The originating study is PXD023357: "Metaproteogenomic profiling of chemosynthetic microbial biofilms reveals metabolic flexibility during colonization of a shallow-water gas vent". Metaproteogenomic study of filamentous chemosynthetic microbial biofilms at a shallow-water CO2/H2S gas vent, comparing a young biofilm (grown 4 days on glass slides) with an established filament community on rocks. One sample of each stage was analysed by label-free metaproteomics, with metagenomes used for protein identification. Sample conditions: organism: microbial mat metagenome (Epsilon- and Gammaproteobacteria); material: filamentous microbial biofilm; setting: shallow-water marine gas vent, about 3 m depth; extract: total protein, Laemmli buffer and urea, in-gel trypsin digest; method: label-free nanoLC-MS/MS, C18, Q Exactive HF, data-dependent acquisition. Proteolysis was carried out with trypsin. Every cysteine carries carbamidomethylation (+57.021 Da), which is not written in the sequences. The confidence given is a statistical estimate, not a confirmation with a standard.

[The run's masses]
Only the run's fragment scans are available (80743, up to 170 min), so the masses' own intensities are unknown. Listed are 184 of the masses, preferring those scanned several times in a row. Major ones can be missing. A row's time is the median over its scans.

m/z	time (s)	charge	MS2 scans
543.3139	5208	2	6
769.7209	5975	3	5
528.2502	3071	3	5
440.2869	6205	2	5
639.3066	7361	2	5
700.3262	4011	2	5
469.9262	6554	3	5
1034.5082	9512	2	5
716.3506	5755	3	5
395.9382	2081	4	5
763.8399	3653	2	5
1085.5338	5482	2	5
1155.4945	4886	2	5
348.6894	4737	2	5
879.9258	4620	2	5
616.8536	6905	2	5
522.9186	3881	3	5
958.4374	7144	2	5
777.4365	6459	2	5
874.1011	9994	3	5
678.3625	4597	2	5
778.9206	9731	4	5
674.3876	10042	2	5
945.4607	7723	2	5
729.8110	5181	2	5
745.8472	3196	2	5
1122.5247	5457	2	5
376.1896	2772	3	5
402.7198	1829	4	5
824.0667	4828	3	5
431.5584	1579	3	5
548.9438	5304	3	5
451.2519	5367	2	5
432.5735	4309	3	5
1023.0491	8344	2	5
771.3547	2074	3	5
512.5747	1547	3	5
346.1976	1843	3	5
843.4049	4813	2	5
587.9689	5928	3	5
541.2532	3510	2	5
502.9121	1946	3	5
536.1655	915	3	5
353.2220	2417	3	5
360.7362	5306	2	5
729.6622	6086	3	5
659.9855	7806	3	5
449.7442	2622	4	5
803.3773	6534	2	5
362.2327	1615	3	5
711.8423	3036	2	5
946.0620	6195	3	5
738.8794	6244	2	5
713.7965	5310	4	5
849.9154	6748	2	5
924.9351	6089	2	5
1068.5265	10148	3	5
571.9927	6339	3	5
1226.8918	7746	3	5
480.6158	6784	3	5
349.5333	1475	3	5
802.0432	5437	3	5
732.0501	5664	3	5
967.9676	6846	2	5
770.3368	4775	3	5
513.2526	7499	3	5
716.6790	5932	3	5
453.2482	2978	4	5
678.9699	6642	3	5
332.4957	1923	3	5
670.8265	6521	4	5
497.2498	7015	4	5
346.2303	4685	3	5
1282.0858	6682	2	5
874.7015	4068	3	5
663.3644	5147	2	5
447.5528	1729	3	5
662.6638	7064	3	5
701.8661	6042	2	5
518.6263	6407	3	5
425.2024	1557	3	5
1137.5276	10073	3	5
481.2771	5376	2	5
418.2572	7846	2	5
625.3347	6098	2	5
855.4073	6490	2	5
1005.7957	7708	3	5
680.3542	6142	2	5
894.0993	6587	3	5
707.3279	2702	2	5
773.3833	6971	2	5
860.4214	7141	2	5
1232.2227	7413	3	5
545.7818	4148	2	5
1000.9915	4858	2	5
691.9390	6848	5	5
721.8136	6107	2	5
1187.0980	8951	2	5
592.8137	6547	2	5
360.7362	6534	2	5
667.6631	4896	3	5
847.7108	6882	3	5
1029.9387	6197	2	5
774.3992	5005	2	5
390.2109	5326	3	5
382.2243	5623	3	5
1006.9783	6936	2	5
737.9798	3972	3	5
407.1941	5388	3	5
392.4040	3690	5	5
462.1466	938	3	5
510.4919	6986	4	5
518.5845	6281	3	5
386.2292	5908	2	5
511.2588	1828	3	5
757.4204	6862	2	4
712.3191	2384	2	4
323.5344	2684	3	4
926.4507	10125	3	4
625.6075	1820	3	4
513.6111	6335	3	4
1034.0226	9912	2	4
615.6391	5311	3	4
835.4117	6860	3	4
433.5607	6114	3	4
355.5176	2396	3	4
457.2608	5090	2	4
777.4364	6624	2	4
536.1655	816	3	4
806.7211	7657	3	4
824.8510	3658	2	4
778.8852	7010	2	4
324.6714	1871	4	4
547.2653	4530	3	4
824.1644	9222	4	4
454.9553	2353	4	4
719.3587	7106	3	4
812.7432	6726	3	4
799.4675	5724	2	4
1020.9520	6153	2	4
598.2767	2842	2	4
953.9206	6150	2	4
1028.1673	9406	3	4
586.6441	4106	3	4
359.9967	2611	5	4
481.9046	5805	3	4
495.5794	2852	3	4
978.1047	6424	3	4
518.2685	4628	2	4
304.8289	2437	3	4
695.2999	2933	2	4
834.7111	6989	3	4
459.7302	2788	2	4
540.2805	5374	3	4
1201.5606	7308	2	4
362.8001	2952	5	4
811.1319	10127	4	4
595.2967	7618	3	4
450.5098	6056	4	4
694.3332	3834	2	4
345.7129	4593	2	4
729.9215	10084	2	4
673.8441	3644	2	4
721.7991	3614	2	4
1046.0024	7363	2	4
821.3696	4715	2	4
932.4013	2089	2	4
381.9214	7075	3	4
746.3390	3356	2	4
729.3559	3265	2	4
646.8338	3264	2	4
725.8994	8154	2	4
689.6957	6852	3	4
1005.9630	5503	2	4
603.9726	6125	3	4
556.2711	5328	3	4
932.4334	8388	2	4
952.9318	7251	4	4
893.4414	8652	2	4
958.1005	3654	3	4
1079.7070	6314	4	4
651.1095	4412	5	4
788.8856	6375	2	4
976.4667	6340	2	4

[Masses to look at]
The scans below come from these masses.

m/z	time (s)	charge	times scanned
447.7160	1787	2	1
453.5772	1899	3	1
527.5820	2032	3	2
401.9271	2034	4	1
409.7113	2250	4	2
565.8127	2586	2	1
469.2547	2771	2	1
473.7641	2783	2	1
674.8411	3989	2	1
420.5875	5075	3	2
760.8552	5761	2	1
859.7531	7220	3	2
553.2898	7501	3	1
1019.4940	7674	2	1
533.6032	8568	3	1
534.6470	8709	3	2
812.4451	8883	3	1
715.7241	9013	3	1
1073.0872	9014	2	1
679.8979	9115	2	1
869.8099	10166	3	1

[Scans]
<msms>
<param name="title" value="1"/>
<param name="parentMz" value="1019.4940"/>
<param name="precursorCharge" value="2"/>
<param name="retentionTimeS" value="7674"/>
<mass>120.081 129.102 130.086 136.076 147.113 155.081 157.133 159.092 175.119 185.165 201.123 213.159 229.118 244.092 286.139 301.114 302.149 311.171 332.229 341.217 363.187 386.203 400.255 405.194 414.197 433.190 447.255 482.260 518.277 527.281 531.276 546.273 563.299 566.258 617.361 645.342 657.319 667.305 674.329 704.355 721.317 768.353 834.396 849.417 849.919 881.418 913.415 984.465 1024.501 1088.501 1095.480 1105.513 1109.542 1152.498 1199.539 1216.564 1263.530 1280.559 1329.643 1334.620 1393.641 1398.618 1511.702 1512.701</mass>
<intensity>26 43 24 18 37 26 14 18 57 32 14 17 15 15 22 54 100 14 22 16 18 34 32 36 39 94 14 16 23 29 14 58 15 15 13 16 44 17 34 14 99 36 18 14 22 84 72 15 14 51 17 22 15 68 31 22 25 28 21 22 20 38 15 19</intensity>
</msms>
Top hit: GENILICEDIITTGGSAM(ox)K
P(correct): 99%
Not ruled out: none
Labelled peaks:
y11-H2O++	546.273
b3	301.114
y1-H2O	129.102
b4	414.197
y13	1398.618
y1	147.113
y8	768.353
a4	386.203
b5	527.281
y1-NH3	130.086
y13-CH4SO	1334.620
y14 isotope	1512.701
y7	667.305
int. NIL	341.217
y14	1511.702
y11	1109.542
y6	566.258
y8-CH4SO	704.355

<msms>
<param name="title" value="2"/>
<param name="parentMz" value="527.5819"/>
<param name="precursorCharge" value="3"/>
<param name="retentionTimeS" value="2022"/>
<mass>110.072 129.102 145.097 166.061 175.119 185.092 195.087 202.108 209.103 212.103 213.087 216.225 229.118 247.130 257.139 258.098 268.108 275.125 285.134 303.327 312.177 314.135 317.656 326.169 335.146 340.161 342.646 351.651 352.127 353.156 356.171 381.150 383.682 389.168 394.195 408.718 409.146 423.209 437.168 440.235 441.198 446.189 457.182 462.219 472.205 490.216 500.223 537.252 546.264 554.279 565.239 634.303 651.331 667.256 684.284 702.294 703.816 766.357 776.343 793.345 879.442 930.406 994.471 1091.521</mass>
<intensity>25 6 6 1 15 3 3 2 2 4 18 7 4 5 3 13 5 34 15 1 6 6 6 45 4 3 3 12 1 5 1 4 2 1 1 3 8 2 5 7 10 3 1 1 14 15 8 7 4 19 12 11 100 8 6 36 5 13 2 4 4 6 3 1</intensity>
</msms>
Top hit: HHGGTPDIDPNQHR
P(correct): 99%
Not ruled out: none
Labelled peaks:
y5	651.331
y5++	326.169
b7	702.294
b2	275.125
immonium H	110.072
y4	554.279
int. PD	213.087
y1	175.119
b6-H2O++	285.134
b5	490.216
b5-H2O	472.205
y6	766.357
b7++	351.651
y5-NH3	634.303
int. PDID	441.198
y3	440.235
y4-NH3	537.252
b9	930.406
y5-NH3++	317.656
y2	312.177
b7-H2O	684.284
b3-H2O	314.135
a2	247.130
int. HGGT	353.156
b13++	703.816
int. PN	212.103
y9++	546.264
int. DI	229.118
y7	879.442
b7-H2O++	342.646
y8	994.471
int. PNQ	340.161
b4++	195.087
int. PD-CO	185.092
y6++	383.682
y3-NH3	423.209
a5	462.219
y9	1091.521
b4	389.168

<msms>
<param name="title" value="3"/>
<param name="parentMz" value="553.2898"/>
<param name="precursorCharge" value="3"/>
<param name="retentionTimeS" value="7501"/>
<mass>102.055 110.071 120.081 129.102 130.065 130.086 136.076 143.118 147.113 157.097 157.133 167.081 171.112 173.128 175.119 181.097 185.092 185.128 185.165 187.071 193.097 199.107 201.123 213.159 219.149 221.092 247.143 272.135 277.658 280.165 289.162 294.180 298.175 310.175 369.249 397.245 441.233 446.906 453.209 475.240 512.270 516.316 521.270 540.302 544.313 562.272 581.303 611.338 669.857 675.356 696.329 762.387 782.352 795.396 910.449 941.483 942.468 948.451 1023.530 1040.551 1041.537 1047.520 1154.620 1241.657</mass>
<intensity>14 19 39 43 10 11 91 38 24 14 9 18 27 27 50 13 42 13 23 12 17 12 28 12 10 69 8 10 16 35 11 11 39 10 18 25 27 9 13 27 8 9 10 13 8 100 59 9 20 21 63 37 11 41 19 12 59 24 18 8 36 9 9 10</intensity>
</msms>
Top hit: YGVPSIVFVN(deam)KYDR
P(correct): 99%
Not ruled out: none
Labelled peaks:
immonium Y	136.076
b2	221.092
y5	696.329
y7	942.468
y4	581.303
y1	175.119
y6	795.396
immonium F	120.081
int. PSI	298.175
y8	1041.537
int. PSI-H2O	280.165
int. VPSI	397.245
y11++	669.857
y8-H2O	1023.530
a2	193.097
y3	453.209
y10	1241.657
y8++	521.270
y2-H2O	272.135
y11+++	446.906
y9	1154.620
y8-H2O++	512.270
int. PSIVF	544.313

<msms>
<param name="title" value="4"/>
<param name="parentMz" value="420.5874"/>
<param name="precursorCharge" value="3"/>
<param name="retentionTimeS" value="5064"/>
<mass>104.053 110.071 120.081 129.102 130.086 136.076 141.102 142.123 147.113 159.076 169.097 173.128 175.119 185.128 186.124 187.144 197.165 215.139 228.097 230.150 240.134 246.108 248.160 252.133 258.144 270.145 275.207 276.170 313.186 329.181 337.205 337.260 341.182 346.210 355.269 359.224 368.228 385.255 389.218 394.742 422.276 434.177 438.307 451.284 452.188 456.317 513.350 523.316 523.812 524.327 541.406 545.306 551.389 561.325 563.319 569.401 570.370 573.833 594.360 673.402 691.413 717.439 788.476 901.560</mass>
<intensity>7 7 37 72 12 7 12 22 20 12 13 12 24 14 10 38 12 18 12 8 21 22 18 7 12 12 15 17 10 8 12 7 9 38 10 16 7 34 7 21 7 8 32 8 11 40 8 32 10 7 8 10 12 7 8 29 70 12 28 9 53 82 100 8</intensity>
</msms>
Top hit: ITGSIAFGKPLR
P(correct): 99%
Not ruled out: none
Labelled peaks:
y7	788.476
y6	717.439
y5	570.370
a2	187.144
immonium F	120.081
y3	385.255
y1	175.119
int. TGS	246.108
y7++	394.742
int. GSI-H2O	240.134
b2	215.139
y6++	359.224
int. IA	185.128
int. TGS-H2O	228.097
y11++	573.833
int. TG	159.076
int. GSI	258.144
int. GK	186.124
b4-H2O	341.182
y8	901.560
int. GSIA	329.181
y8++	451.284
y4	513.350
y3-NH3	368.228
int. IAFG	389.218
Likely interfering peptide: KLLTIPATFKK, 3+, precursor 420.61. Ions: y1 147.113, y2 275.207, b3 355.269, y3 422.276, b4 456.317, b5 569.401, y5 594.360, y6 691.413

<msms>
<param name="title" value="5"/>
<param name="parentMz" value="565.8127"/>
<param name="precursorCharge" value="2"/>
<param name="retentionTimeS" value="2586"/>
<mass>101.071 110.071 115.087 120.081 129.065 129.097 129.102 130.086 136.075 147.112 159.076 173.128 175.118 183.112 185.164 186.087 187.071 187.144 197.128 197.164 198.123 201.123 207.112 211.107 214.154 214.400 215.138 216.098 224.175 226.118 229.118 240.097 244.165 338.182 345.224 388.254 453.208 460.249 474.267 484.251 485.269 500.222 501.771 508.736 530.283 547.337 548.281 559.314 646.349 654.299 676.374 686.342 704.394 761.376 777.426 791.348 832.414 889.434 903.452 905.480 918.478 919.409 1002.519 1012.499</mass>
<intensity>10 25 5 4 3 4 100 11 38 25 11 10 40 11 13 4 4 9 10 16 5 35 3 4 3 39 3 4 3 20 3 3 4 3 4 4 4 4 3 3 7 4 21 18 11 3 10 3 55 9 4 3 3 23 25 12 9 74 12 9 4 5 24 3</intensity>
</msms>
Top hit: KIGAN(deam)SVGVER
P(correct): 99%
Not ruled out: none
Labelled peaks:
y9	889.434
y6	646.349
y1	175.118
y10	1002.519
y7	761.376
y8	832.414
b5	485.269
y4	460.249
b2-H2O	224.175
y5	559.314

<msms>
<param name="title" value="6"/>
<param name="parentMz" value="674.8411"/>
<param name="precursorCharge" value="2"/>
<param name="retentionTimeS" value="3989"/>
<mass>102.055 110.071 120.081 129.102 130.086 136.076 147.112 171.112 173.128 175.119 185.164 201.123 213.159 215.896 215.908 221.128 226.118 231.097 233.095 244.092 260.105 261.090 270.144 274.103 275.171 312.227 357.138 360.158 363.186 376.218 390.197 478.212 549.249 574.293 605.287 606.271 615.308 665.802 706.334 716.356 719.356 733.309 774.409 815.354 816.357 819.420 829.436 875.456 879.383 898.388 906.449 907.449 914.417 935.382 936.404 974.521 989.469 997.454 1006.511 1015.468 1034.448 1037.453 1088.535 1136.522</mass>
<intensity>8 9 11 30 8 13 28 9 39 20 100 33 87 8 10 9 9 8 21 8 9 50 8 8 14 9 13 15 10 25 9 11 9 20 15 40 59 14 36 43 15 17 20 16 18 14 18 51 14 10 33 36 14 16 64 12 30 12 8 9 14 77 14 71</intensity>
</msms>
Top hit: VIVTGCLGADSEK
P(correct): 99%
Not ruled out: none
Labelled peaks:
a2	185.164
b2	213.159
y10	1037.453
y11	1136.522
y9	936.404
y6	606.271
y1-H2O	129.102
y1	147.112
y7	719.356
y8	879.383
y4	478.212
y3	363.186
b3	312.227
y5	549.249
y1-NH3	130.086
int. GAD	244.092
int. ADS	274.103
immonium E	102.055

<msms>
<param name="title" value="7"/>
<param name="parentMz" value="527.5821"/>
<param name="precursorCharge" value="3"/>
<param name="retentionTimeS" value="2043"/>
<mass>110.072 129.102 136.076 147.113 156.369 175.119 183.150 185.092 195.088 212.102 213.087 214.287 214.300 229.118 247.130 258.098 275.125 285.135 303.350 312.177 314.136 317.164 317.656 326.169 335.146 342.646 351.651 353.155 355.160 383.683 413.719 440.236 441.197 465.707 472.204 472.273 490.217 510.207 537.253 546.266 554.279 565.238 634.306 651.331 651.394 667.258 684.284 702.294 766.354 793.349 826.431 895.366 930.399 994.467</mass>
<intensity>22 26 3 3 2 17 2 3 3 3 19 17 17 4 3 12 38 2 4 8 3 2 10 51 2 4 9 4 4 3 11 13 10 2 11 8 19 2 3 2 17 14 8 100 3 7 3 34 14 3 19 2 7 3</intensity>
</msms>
The same precursor as scan 2 and at about the same time. Shared peaks include that scan's y3, y4, y5, y5++, y6, y6++, y8 and y9++.
Top hit: HHGGTPDIDPNQHR
P(correct): 99%
Not ruled out: none
Labelled peaks:
y5	651.331
y5++	326.169
b2	275.125
b7	702.294
immonium H	110.072
int. PD	213.087
b5	490.217
y4	554.279
y1	175.119
y6	766.354
y3	440.236
b5-H2O	472.204
y5-NH3++	317.656
int. PDID	441.197
b7++	351.651
y5-NH3	634.306
y2	312.177
b9	930.399
int. HGGT	353.155
int. DI	229.118
b7-H2O++	342.646
y4-NH3	537.253
b4++	195.088
b7-H2O	684.284
y8	994.467
int. PN	212.102
b3-H2O	314.136
y6++	383.683
a2	247.130
int. PD-CO	185.092
b6-H2O++	285.135
b9++	465.707
y9++	546.266

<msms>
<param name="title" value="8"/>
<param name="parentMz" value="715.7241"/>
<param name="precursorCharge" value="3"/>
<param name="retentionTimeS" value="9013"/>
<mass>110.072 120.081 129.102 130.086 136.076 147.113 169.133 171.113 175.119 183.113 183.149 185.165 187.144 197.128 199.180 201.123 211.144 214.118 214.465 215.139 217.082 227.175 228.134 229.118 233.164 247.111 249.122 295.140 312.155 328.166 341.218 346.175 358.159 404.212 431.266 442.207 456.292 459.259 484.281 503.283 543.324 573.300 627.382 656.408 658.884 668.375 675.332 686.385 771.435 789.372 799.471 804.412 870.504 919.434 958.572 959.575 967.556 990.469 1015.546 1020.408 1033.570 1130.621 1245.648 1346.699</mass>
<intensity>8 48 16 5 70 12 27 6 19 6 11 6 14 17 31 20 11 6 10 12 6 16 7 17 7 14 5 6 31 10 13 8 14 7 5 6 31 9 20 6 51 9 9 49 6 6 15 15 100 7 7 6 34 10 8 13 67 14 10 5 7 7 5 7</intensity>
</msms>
Top hit: LINPTFITDYPVDISPLAR
P(correct): 99%
Not ruled out: none
Labelled peaks:
y7	771.435
immonium Y	136.076
y9	967.556
y5	543.324
y6	656.408
immonium F	120.081
y8	870.504
a2	199.180
y4	456.292
int. PVD	312.155
int. PV-CO	169.133
y9++	484.281
int. IS	201.123
y1	175.119
int. PV	197.128
int. DI	229.118
b2	227.175
int. PTFITD	675.332
b6	686.385
int. IT-CO	187.144
b3	341.218
int. IT	215.139
int. PL-CO	183.149
int. PL	211.144
b9	1015.546
int. PTF-H2O	328.166
int. PTFI	459.259
int. PTF	346.175
y10	1130.621
b7	799.471
y12	1346.699
int. IN	228.134
b6-H2O	668.375
int. TD	217.082
int. IS-H2O	183.113
int. TF	249.122
y11	1245.648

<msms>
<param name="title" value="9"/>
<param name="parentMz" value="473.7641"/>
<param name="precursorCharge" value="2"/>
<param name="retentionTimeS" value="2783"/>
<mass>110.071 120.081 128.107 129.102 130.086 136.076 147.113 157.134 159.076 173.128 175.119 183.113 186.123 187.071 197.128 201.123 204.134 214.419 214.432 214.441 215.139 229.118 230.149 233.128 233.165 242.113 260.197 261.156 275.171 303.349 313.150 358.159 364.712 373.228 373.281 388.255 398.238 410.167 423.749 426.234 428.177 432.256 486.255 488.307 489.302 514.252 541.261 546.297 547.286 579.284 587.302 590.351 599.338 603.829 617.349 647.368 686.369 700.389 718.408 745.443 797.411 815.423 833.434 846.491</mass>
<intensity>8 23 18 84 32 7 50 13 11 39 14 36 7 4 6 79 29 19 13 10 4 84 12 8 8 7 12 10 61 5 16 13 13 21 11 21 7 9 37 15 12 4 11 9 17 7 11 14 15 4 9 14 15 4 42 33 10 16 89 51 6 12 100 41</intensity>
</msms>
Top hit: IDAGTTIAGK
P(correct): 99%
Not ruled out: none
Labelled peaks:
y9	833.434
y8	718.408
y1-H2O	129.102
b2	229.118
a2	201.123
y3	275.171
y1	147.113
y7	647.368
y1-NH3	130.086
y2	204.134
y4	388.255
y5	489.302
y6	590.351
y9-H2O	815.423
b6-H2O	541.261
int. GT	159.076
y2-H2O	186.123
int. TI-H2O	197.128
int. TI	215.139
int. DA	187.071

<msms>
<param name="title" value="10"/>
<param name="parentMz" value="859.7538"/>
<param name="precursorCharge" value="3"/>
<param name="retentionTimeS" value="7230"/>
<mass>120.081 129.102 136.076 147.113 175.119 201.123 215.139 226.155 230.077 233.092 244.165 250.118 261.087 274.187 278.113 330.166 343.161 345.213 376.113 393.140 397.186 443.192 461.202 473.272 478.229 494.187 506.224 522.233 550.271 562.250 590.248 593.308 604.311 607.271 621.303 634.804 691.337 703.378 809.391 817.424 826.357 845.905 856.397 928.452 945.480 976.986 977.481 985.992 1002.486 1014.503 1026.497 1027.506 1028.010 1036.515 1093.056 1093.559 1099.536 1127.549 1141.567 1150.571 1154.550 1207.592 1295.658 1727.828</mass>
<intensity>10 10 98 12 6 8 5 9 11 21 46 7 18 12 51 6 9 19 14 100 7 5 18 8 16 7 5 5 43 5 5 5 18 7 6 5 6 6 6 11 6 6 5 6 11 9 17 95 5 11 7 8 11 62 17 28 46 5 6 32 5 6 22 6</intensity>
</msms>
Top hit: YNDIVPALR(me)EECGVQNTMQTPK
P(correct): 15%
Not ruled out: YNDIVPALRE(me)ECGVQNTMQTPK - 15%; YNDIVPALREE(me)CGVQNTMQTPK - 10%
Labelled peaks for the first candidate:
b3	393.140
immonium Y	136.076
y18++	1036.515
b2	278.113
y2	244.165
y20++	1150.571
y19++ isotope	1093.559
y3	345.213
b2-NH3	261.087
y5	604.311
y19++	1093.056
a4	478.229
b3-NH3	376.113
y1	147.113
int. ND	230.077
y18-NH3++	1028.010
y1-H2O	129.102
int. NDI	343.161
y2-H2O	226.155
y18-H2O++	1027.506
y4	473.272
a2	250.118
y21++	1207.592
y20-H2O++	1141.567
b4	506.224

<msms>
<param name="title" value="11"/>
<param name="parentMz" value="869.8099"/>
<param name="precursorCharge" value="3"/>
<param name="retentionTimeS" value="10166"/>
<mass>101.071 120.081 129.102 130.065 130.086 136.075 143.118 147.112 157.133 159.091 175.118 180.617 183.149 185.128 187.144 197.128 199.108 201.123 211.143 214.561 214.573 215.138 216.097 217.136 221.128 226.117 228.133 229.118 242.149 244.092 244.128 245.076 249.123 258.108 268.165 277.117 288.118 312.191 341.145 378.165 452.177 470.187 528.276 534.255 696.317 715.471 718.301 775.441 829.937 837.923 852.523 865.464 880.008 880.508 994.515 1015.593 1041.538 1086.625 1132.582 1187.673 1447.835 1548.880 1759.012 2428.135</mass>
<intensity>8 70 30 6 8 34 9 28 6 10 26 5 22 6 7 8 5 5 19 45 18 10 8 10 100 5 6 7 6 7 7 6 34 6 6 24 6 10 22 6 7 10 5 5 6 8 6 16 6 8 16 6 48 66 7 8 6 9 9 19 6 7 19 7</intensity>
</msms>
Top hit: none found

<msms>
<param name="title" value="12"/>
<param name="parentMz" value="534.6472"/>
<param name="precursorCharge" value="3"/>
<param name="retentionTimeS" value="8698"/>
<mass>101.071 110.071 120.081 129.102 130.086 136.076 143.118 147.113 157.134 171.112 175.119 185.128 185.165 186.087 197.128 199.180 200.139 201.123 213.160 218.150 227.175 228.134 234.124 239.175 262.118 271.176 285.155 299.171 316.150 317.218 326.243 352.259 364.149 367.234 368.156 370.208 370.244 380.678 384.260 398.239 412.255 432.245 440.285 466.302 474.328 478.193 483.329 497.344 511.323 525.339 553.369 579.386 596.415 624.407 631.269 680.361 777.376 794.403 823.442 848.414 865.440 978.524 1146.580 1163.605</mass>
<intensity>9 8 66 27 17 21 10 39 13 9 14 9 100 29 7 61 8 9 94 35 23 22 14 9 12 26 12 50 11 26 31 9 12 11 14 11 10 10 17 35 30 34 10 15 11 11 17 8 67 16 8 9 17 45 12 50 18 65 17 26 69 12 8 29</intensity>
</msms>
Top hit: VLIIGGAIANFTDVAK
P(correct): 99%
Not ruled out: none
Labelled peaks:
a2	185.165
b2	213.160
y8	865.440
immonium F	120.081
y7	794.403
int. LI-CO	199.180
y6	680.361
int. IAN	299.171
b7	624.407
y1	147.113
y2	218.150
y4	432.245
b3	326.243
y12	1163.605
int. AN	186.087
y1-H2O	129.102
y3	317.218
y8-NH3	848.414
int. LI	227.175
int. IGG	228.134
y7-NH3	777.376
a7	596.415
y1-NH3	130.086
int. NF-CO	234.124
int. AI-CO	157.134
int. NF	262.118
y9	978.524
int. FTD	364.149
int. TDV	316.150
int. AIAN	370.208
int. NFTD	478.193
int. IG-CO	143.118
y2-NH3	201.123
int. IG	171.112
int. AI	185.128
y2-H2O	200.139
b6	553.369
y12-NH3	1146.580

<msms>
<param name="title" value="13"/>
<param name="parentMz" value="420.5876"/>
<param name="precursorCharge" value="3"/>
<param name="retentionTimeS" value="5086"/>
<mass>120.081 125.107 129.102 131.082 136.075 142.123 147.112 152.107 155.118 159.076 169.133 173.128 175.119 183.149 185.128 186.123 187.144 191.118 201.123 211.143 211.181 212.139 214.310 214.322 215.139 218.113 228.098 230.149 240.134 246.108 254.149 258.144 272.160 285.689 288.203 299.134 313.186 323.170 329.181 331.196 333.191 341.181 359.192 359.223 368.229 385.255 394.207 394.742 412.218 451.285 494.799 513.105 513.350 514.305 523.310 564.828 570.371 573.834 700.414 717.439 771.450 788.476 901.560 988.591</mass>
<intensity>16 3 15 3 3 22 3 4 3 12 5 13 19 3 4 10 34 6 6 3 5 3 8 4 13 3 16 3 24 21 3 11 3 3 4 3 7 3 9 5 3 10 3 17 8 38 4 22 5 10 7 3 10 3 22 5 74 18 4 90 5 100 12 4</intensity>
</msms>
Same precursor as scan 4 and at about the same time. Shared peaks include that scan's y5, y6, y6++, y7, y7++, y8, y8++ and y11++.
Top hit: ITGSIAFGKPLR
P(correct): 99%
Not ruled out: none
Labelled peaks:
y7	788.476
y6	717.439
y5	570.371
y3	385.255
a2	187.144
int. GSI-H2O	240.134
y10++	523.310
y7++	394.742
int. TGS	246.108
y1	175.119
y11++	573.834
y6++	359.223
immonium F	120.081
int. TGS-H2O	228.098
b2	215.139
int. SI-CO	173.128
int. TG	159.076
y8	901.560
int. GSI	258.144
y8++	451.285
int. GK	186.123
b4-H2O	341.181
y4	513.350
int. GSIA	329.181
y3-NH3	368.229
y9++	494.799
int. SI	201.123
y7-NH3	771.450
a4	331.196
y11-H2O++	564.828
int. IA	185.128
y9	988.591
y2	288.203
y6-NH3	700.414
b3-H2O	254.149
int. PL-CO	183.149
b4	359.192
y5++	285.689
b3	272.160
int. TG-CO	131.082
y10-H2O++	514.305
int. PL	211.143
int. FGK	333.191

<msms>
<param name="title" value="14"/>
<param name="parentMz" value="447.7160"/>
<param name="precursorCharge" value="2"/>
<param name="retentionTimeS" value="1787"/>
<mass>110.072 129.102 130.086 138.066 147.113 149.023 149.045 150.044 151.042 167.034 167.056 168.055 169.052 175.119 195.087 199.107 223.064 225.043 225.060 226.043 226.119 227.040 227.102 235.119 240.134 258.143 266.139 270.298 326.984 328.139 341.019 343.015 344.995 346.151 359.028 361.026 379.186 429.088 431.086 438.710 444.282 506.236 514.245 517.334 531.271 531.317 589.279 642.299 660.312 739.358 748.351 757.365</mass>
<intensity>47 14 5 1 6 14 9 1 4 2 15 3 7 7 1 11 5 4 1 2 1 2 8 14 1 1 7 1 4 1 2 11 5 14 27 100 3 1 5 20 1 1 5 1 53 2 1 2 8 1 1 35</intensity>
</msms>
Top hit: HPEPGAMR
P(correct): 98%
Not ruled out: none
Labelled peaks:
y5	531.271
immonium H	110.072
y7	757.365
precursor-H2O++	438.710
b2	235.119
b3-H2O	346.151
int. PE-CO	199.107
y6	660.312
int. PE	227.102
y5++	266.139
y1	175.119
y5-NH3	514.245
y7++	379.186
y6-H2O	642.299
int. PGA	226.119
y7-H2O	739.358

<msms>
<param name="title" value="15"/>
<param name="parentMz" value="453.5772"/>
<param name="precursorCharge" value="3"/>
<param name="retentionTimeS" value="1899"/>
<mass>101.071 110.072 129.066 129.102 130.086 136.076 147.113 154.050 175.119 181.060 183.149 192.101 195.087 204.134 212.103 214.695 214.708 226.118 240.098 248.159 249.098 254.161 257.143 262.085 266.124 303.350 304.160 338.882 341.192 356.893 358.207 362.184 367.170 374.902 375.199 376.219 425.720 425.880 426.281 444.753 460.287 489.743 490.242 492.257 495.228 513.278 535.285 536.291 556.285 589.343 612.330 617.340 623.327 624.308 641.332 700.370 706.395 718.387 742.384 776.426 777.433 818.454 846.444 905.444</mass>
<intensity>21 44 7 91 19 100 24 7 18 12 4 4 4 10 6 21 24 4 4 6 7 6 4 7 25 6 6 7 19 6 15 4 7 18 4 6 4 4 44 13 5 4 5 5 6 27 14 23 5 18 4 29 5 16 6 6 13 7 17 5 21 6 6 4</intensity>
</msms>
Top hit: RPSLYTQHQTK
P(correct): 99%
Not ruled out: none
Labelled peaks:
immonium Y	136.076
y1-H2O	129.102
immonium H	110.072
b5	617.340
y4	513.278
int. QH	266.124
y1	147.113
immonium Q	101.071
b3	341.192
y1-NH3	130.086
a5	589.343
y6	742.384
y5-NH3	624.308
y3-H2O	358.207
b6	718.387
int. TQH	367.170
b7	846.444
y2	248.159
b2	254.161
b6-H2O	700.370
y5	641.332
y3	376.219
a7	818.454
int. TQHQ	495.228
b8++	492.257
y5-H2O	623.327
b9++	556.285
y4++	257.143
y7	905.444

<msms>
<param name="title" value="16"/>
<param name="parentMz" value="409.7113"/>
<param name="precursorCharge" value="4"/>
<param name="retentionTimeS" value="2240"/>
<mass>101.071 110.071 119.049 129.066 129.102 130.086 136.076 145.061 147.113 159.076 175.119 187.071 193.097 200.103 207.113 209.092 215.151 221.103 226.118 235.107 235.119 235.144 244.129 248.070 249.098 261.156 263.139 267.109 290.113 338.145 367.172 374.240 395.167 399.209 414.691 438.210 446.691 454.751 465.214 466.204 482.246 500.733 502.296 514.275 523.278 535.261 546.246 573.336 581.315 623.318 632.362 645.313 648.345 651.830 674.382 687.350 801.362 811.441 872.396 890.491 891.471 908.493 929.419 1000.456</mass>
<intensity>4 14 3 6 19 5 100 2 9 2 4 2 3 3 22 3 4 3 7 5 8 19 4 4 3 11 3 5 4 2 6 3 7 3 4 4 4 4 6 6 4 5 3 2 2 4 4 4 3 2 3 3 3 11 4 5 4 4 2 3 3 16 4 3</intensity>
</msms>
Top hit: VYAGAEHPHTAQINK
P(correct): 99%
Not ruled out: none
Labelled peaks:
immonium Y	136.076
int. YA-CO	207.113
a2	235.144
y1-H2O	129.102
y8	908.493
immonium H	110.071
y12++	651.830
y2	261.156
y1	147.113
int. HP	235.119
int. GAEH	395.167
int. AG	129.066
int. YA	235.107
y1-NH3	130.086
int. EH	267.109
y13++	687.350
y6	674.382
y8++	454.751
y2-NH3	244.129
int. PHTAQ	535.261
immonium Q	101.071
int. HTAQ	438.210
y5	573.336
y7	811.441
y3	374.240
int. AQ	200.103
int. EH-H2O	249.098
y8-H2O	890.491
y8-NH3	891.471
b2	263.139
int. PHTAQI	648.345
y4	502.296
int. AEH	338.145
y9++	523.278
y9-H2O++	514.275
y11++	623.318

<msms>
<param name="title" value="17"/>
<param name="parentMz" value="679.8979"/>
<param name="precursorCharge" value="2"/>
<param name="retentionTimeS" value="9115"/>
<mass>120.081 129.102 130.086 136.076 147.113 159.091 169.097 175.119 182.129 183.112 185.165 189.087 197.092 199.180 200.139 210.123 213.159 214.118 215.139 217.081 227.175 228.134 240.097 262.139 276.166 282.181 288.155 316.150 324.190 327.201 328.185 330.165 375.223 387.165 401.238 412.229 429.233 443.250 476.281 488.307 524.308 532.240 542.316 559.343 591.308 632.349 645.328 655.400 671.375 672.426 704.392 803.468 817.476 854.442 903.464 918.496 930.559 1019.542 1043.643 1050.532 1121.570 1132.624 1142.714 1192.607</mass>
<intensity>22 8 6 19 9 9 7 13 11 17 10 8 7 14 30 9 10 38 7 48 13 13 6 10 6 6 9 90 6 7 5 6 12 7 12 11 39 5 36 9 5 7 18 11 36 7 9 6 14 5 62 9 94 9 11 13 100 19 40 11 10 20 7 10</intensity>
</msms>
Top hit: no confident match

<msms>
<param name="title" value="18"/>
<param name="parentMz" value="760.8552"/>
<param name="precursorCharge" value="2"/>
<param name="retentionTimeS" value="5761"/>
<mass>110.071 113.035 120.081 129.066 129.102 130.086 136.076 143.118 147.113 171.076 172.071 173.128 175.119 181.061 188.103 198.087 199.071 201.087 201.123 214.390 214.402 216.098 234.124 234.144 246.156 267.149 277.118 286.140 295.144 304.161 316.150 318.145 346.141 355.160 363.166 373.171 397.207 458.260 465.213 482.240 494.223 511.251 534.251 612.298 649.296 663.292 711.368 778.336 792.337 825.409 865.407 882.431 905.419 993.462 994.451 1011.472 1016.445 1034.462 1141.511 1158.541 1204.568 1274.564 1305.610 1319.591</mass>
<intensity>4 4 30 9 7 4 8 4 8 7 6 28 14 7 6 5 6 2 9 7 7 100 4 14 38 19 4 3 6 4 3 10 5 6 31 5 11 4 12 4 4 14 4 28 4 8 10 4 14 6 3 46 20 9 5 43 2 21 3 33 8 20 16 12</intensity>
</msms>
Top hit: TNFFEGNVTNYSK
P(correct): 99%
Not ruled out: none
Labelled peaks:
b2	216.098
y8	882.431
y9	1011.472
y10	1158.541
b3	363.166
immonium F	120.081
y5	612.298
int. VT-CO	173.128
int. FF-CO	267.149
y11	1305.610
y4	511.251
y2	234.144
b7-H2O	792.337
y3	397.207
y6	711.368
int. VT	201.123
y9-H2O	993.462
immonium Y	136.076
y1	147.113
y1-H2O	129.102
y7	825.409
int. FF	295.144
a2	188.103
b2-NH3	199.071
int. GN	172.071
b2-H2O	198.087
b3-NH3	346.141
y9-NH3	994.451
y1-NH3	130.086
int. FE	277.118
y4-NH3	494.223
y8-NH3	865.407
y10-NH3	1141.511

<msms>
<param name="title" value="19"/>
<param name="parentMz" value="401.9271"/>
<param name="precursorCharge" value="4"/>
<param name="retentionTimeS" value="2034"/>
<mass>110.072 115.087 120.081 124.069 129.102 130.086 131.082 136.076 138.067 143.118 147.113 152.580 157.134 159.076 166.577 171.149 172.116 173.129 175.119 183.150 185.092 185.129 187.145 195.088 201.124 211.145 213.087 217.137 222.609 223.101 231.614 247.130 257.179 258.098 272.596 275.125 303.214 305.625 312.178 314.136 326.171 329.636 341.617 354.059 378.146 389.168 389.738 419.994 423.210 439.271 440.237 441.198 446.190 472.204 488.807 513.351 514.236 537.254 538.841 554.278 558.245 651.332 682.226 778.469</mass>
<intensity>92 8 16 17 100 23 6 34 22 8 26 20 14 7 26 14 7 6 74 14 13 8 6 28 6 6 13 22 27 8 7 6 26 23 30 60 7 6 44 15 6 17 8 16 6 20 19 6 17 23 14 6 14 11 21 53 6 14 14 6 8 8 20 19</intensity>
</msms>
Against scan 7, the neutral mass is about 23.95 Da heavier. The peaks in common include that scan's b2, b4++, y1, y2, y3, y4, y5 and y5++. Moved by the same mass, divided by the ion's charge: that scan's y9++ to 558.245.
Top hit: HHGGTPDIDPNQHR, carrying an aluminium ion in place of three protons (+23.958 Da) at an undetermined site
P(correct): 90%
Not ruled out: none
Labelled peaks:
immonium H	110.072
y1	175.119
b2	275.125
y2	312.178
b4++	195.088
b3++	166.577
b2++	138.067
b4	389.168
y3-NH3	423.210
b3-H2O	314.136
y3	440.237
y4-NH3	537.254
b5-H2O	472.204
y9++	558.245
y5	651.332
y4	554.278
y5++	326.171
a2	247.130

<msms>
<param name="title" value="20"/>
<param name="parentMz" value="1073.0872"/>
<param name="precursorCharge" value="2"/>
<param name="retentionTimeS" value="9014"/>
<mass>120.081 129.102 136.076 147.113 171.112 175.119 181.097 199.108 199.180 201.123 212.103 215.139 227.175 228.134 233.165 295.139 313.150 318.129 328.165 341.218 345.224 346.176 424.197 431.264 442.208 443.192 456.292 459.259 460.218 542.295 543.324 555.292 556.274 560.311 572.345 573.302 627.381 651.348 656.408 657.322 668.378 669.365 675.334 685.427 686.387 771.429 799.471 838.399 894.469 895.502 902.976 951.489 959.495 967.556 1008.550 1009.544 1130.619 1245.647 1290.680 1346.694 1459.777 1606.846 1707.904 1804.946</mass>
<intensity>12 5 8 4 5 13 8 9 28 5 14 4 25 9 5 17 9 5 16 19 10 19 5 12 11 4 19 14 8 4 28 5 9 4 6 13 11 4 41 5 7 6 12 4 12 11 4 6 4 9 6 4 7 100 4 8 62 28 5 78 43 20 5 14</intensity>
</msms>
The same neutral mass as scan 8, at another charge and at about the same time. The peaks in common include that scan's y4, y5, y6, y7, y9, y10, y11 and y12.
Top hit: LINPTFITDYPVDISPLAR
P(correct): 99%
Not ruled out: none
Labelled peaks:
y9	967.556
y12	1346.694
y10	1130.619
y13	1459.777
y6	656.408
y11	1245.647
a2	199.180
y5	543.324
b2	227.175
y14	1606.846
b3	341.218
y4	456.292
int. PTF	346.176
int. NPT-H2O	295.139
int. PTF-H2O	328.165
int. PTFI	459.259
int. NP	212.103
y16	1804.946
y1	175.119
b6	686.387
immonium F	120.081
int. PTFITD	675.334
y7	771.429
int. NPT	313.150
int. PT	199.108
int. IN	228.134
immonium Y	136.076
int. PT-H2O	181.097
int. NPTF	460.218
b6-H2O	668.378
y16++	902.976
b6-NH3	669.365
int. PT-CO	171.112
int. IS	201.123
y15	1707.904
b7	799.471
int. PTFIT	560.311
y17-NH3++	951.489
int. IT	215.139
y16-NH3++	894.469

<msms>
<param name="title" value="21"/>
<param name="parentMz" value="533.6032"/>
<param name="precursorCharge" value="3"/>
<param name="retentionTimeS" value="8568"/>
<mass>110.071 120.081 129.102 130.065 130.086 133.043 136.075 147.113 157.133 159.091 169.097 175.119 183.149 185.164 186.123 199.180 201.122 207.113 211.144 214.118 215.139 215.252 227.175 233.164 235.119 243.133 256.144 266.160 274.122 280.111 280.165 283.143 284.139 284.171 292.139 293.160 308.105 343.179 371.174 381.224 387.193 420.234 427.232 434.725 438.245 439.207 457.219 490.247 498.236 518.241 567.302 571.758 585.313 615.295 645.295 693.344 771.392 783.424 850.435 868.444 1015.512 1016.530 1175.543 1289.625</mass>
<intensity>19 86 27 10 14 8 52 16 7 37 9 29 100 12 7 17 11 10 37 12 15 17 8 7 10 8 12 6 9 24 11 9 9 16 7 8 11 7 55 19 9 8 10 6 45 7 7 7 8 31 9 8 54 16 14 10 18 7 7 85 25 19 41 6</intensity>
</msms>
Top hit: GGVPICFPWFGPHK
P(correct): 99%
Not ruled out: none
Labelled peaks:
int. PI-CO	183.149
immonium F	120.081
y7	868.444
int. PIC	371.174
y5	585.313
y4	438.245
y9	1175.543
immonium W	159.091
int. PI	211.144
int. PICF	518.241
y1-H2O	129.102
y8	1015.512
int. CF-CO	280.111
immonium H	110.071
y3	381.224
y6	771.392
y2	284.171
int. PICFP	615.295
y1	147.113
y1-NH3	130.086
b3	214.118
int. PW-CO	256.144
int. CF	308.105
y11++	693.344
int. PH	235.119
int. PW	284.139
int. IC	274.122
y4-H2O	420.234
immonium C(cam)	133.043
y5++	293.160
int. GPH	292.139
int. FGPH	439.207
a3	186.123
y7++	434.725
y2-H2O	266.160

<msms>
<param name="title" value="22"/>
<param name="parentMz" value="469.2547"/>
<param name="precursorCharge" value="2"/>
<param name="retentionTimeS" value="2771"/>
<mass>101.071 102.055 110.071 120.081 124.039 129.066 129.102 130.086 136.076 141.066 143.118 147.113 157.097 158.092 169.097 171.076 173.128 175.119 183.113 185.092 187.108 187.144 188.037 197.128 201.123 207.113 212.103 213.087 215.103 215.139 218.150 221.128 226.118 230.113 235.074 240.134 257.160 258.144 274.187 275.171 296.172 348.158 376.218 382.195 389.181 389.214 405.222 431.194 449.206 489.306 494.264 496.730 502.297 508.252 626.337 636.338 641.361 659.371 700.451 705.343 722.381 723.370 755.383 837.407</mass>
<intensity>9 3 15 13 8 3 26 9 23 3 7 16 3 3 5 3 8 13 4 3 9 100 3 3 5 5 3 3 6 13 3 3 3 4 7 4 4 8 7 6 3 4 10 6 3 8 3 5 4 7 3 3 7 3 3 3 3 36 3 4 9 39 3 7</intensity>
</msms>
Top hit: TLSM(ox)LTQK
P(correct): 99%
Not ruled out: none
Labelled peaks:
a2	187.144
y6	723.370
y6-CH4SO	659.371
y1-H2O	129.102
y1	147.113
b2	215.139
y3	376.218
immonium Q	101.071
y1-NH3	130.086
int. LS-CO	173.128
y2-NH3	258.144
int. SM(ox)	235.074
y4	489.306
y2	275.171
int. LS	201.123
b4-H2O	431.194
int. LSM(ox)	348.158
y2-H2O	257.160
int. LS-H2O	183.113
int. TQ	230.113
b4	449.206
y5	636.338
int. TQ-H2O	212.103
b2-H2O	197.128

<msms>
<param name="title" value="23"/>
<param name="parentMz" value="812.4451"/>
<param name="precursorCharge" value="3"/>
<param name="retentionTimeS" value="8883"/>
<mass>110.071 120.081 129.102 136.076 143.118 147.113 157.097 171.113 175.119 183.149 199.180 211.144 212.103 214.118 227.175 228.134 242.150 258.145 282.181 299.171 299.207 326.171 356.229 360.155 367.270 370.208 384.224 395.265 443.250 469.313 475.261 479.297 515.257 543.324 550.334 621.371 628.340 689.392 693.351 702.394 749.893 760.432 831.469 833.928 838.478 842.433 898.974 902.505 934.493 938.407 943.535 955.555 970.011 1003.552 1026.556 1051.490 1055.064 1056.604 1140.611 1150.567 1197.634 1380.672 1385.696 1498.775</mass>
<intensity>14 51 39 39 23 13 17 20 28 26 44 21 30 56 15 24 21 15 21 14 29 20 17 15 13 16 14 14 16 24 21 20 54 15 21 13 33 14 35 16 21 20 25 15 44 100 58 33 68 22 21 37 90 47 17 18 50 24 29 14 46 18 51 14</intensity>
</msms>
Top hit: GVGLGLAALGGAIGMGHTAAATIAGTAR
P(correct): 99%
Not ruled out: none
Labelled peaks:
y19++	842.433
y22++	970.011
y21++	934.493
y20++	898.974
b3	214.118
y15	1385.696
y24++	1055.064
y11	1003.552
y13	1197.634
a2	129.102
y15++	693.351
y10	902.505
y12	1140.611
y1	175.119
y9	831.469
int. GLG	228.134
int. GL-CO	143.118
int. GLA	242.150
y16++	749.893
b7-H2O	550.334
y5	475.261
b6-H2O	479.297
int. GL	171.113
y8	760.432
b2	157.097
a5	356.229
y23++	1026.556
immonium H	110.071
y7	689.392
int. ALGG	299.171
b5	384.224
y16	1498.775
b8-H2O	621.371

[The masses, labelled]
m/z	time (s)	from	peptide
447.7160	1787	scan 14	HPEPGAMR
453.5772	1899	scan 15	RPSLYTQHQTK
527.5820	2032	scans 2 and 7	HHGGTPDIDPNQHR
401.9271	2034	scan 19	HHGGTPDIDPNQHR and an aluminium ion in place of three protons (+23.958 Da), position not fixed by the fragments
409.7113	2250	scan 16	VYAGAEHPHTAQINK
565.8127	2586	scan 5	KIGAN(deam)SVGVER
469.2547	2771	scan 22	TLSM(ox)LTQK
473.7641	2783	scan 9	IDAGTTIAGK
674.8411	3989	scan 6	VIVTGCLGADSEK
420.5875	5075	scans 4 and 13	ITGSIAFGKPLR
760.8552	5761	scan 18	TNFFEGNVTNYSK
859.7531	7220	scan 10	YNDIVPALR(me)EECGVQNTMQTPK (only a guess)
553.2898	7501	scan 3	YGVPSIVFVN(deam)KYDR
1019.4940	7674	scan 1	GENILICEDIITTGGSAM(ox)K
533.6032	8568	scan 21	GGVPICFPWFGPHK
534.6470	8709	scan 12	VLIIGGAIANFTDVAK
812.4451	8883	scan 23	GVGLGLAALGGAIGMGHTAAATIAGTAR
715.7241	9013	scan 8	LINPTFITDYPVDISPLAR
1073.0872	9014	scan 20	LINPTFITDYPVDISPLAR
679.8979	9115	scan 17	unknown
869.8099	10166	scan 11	unknown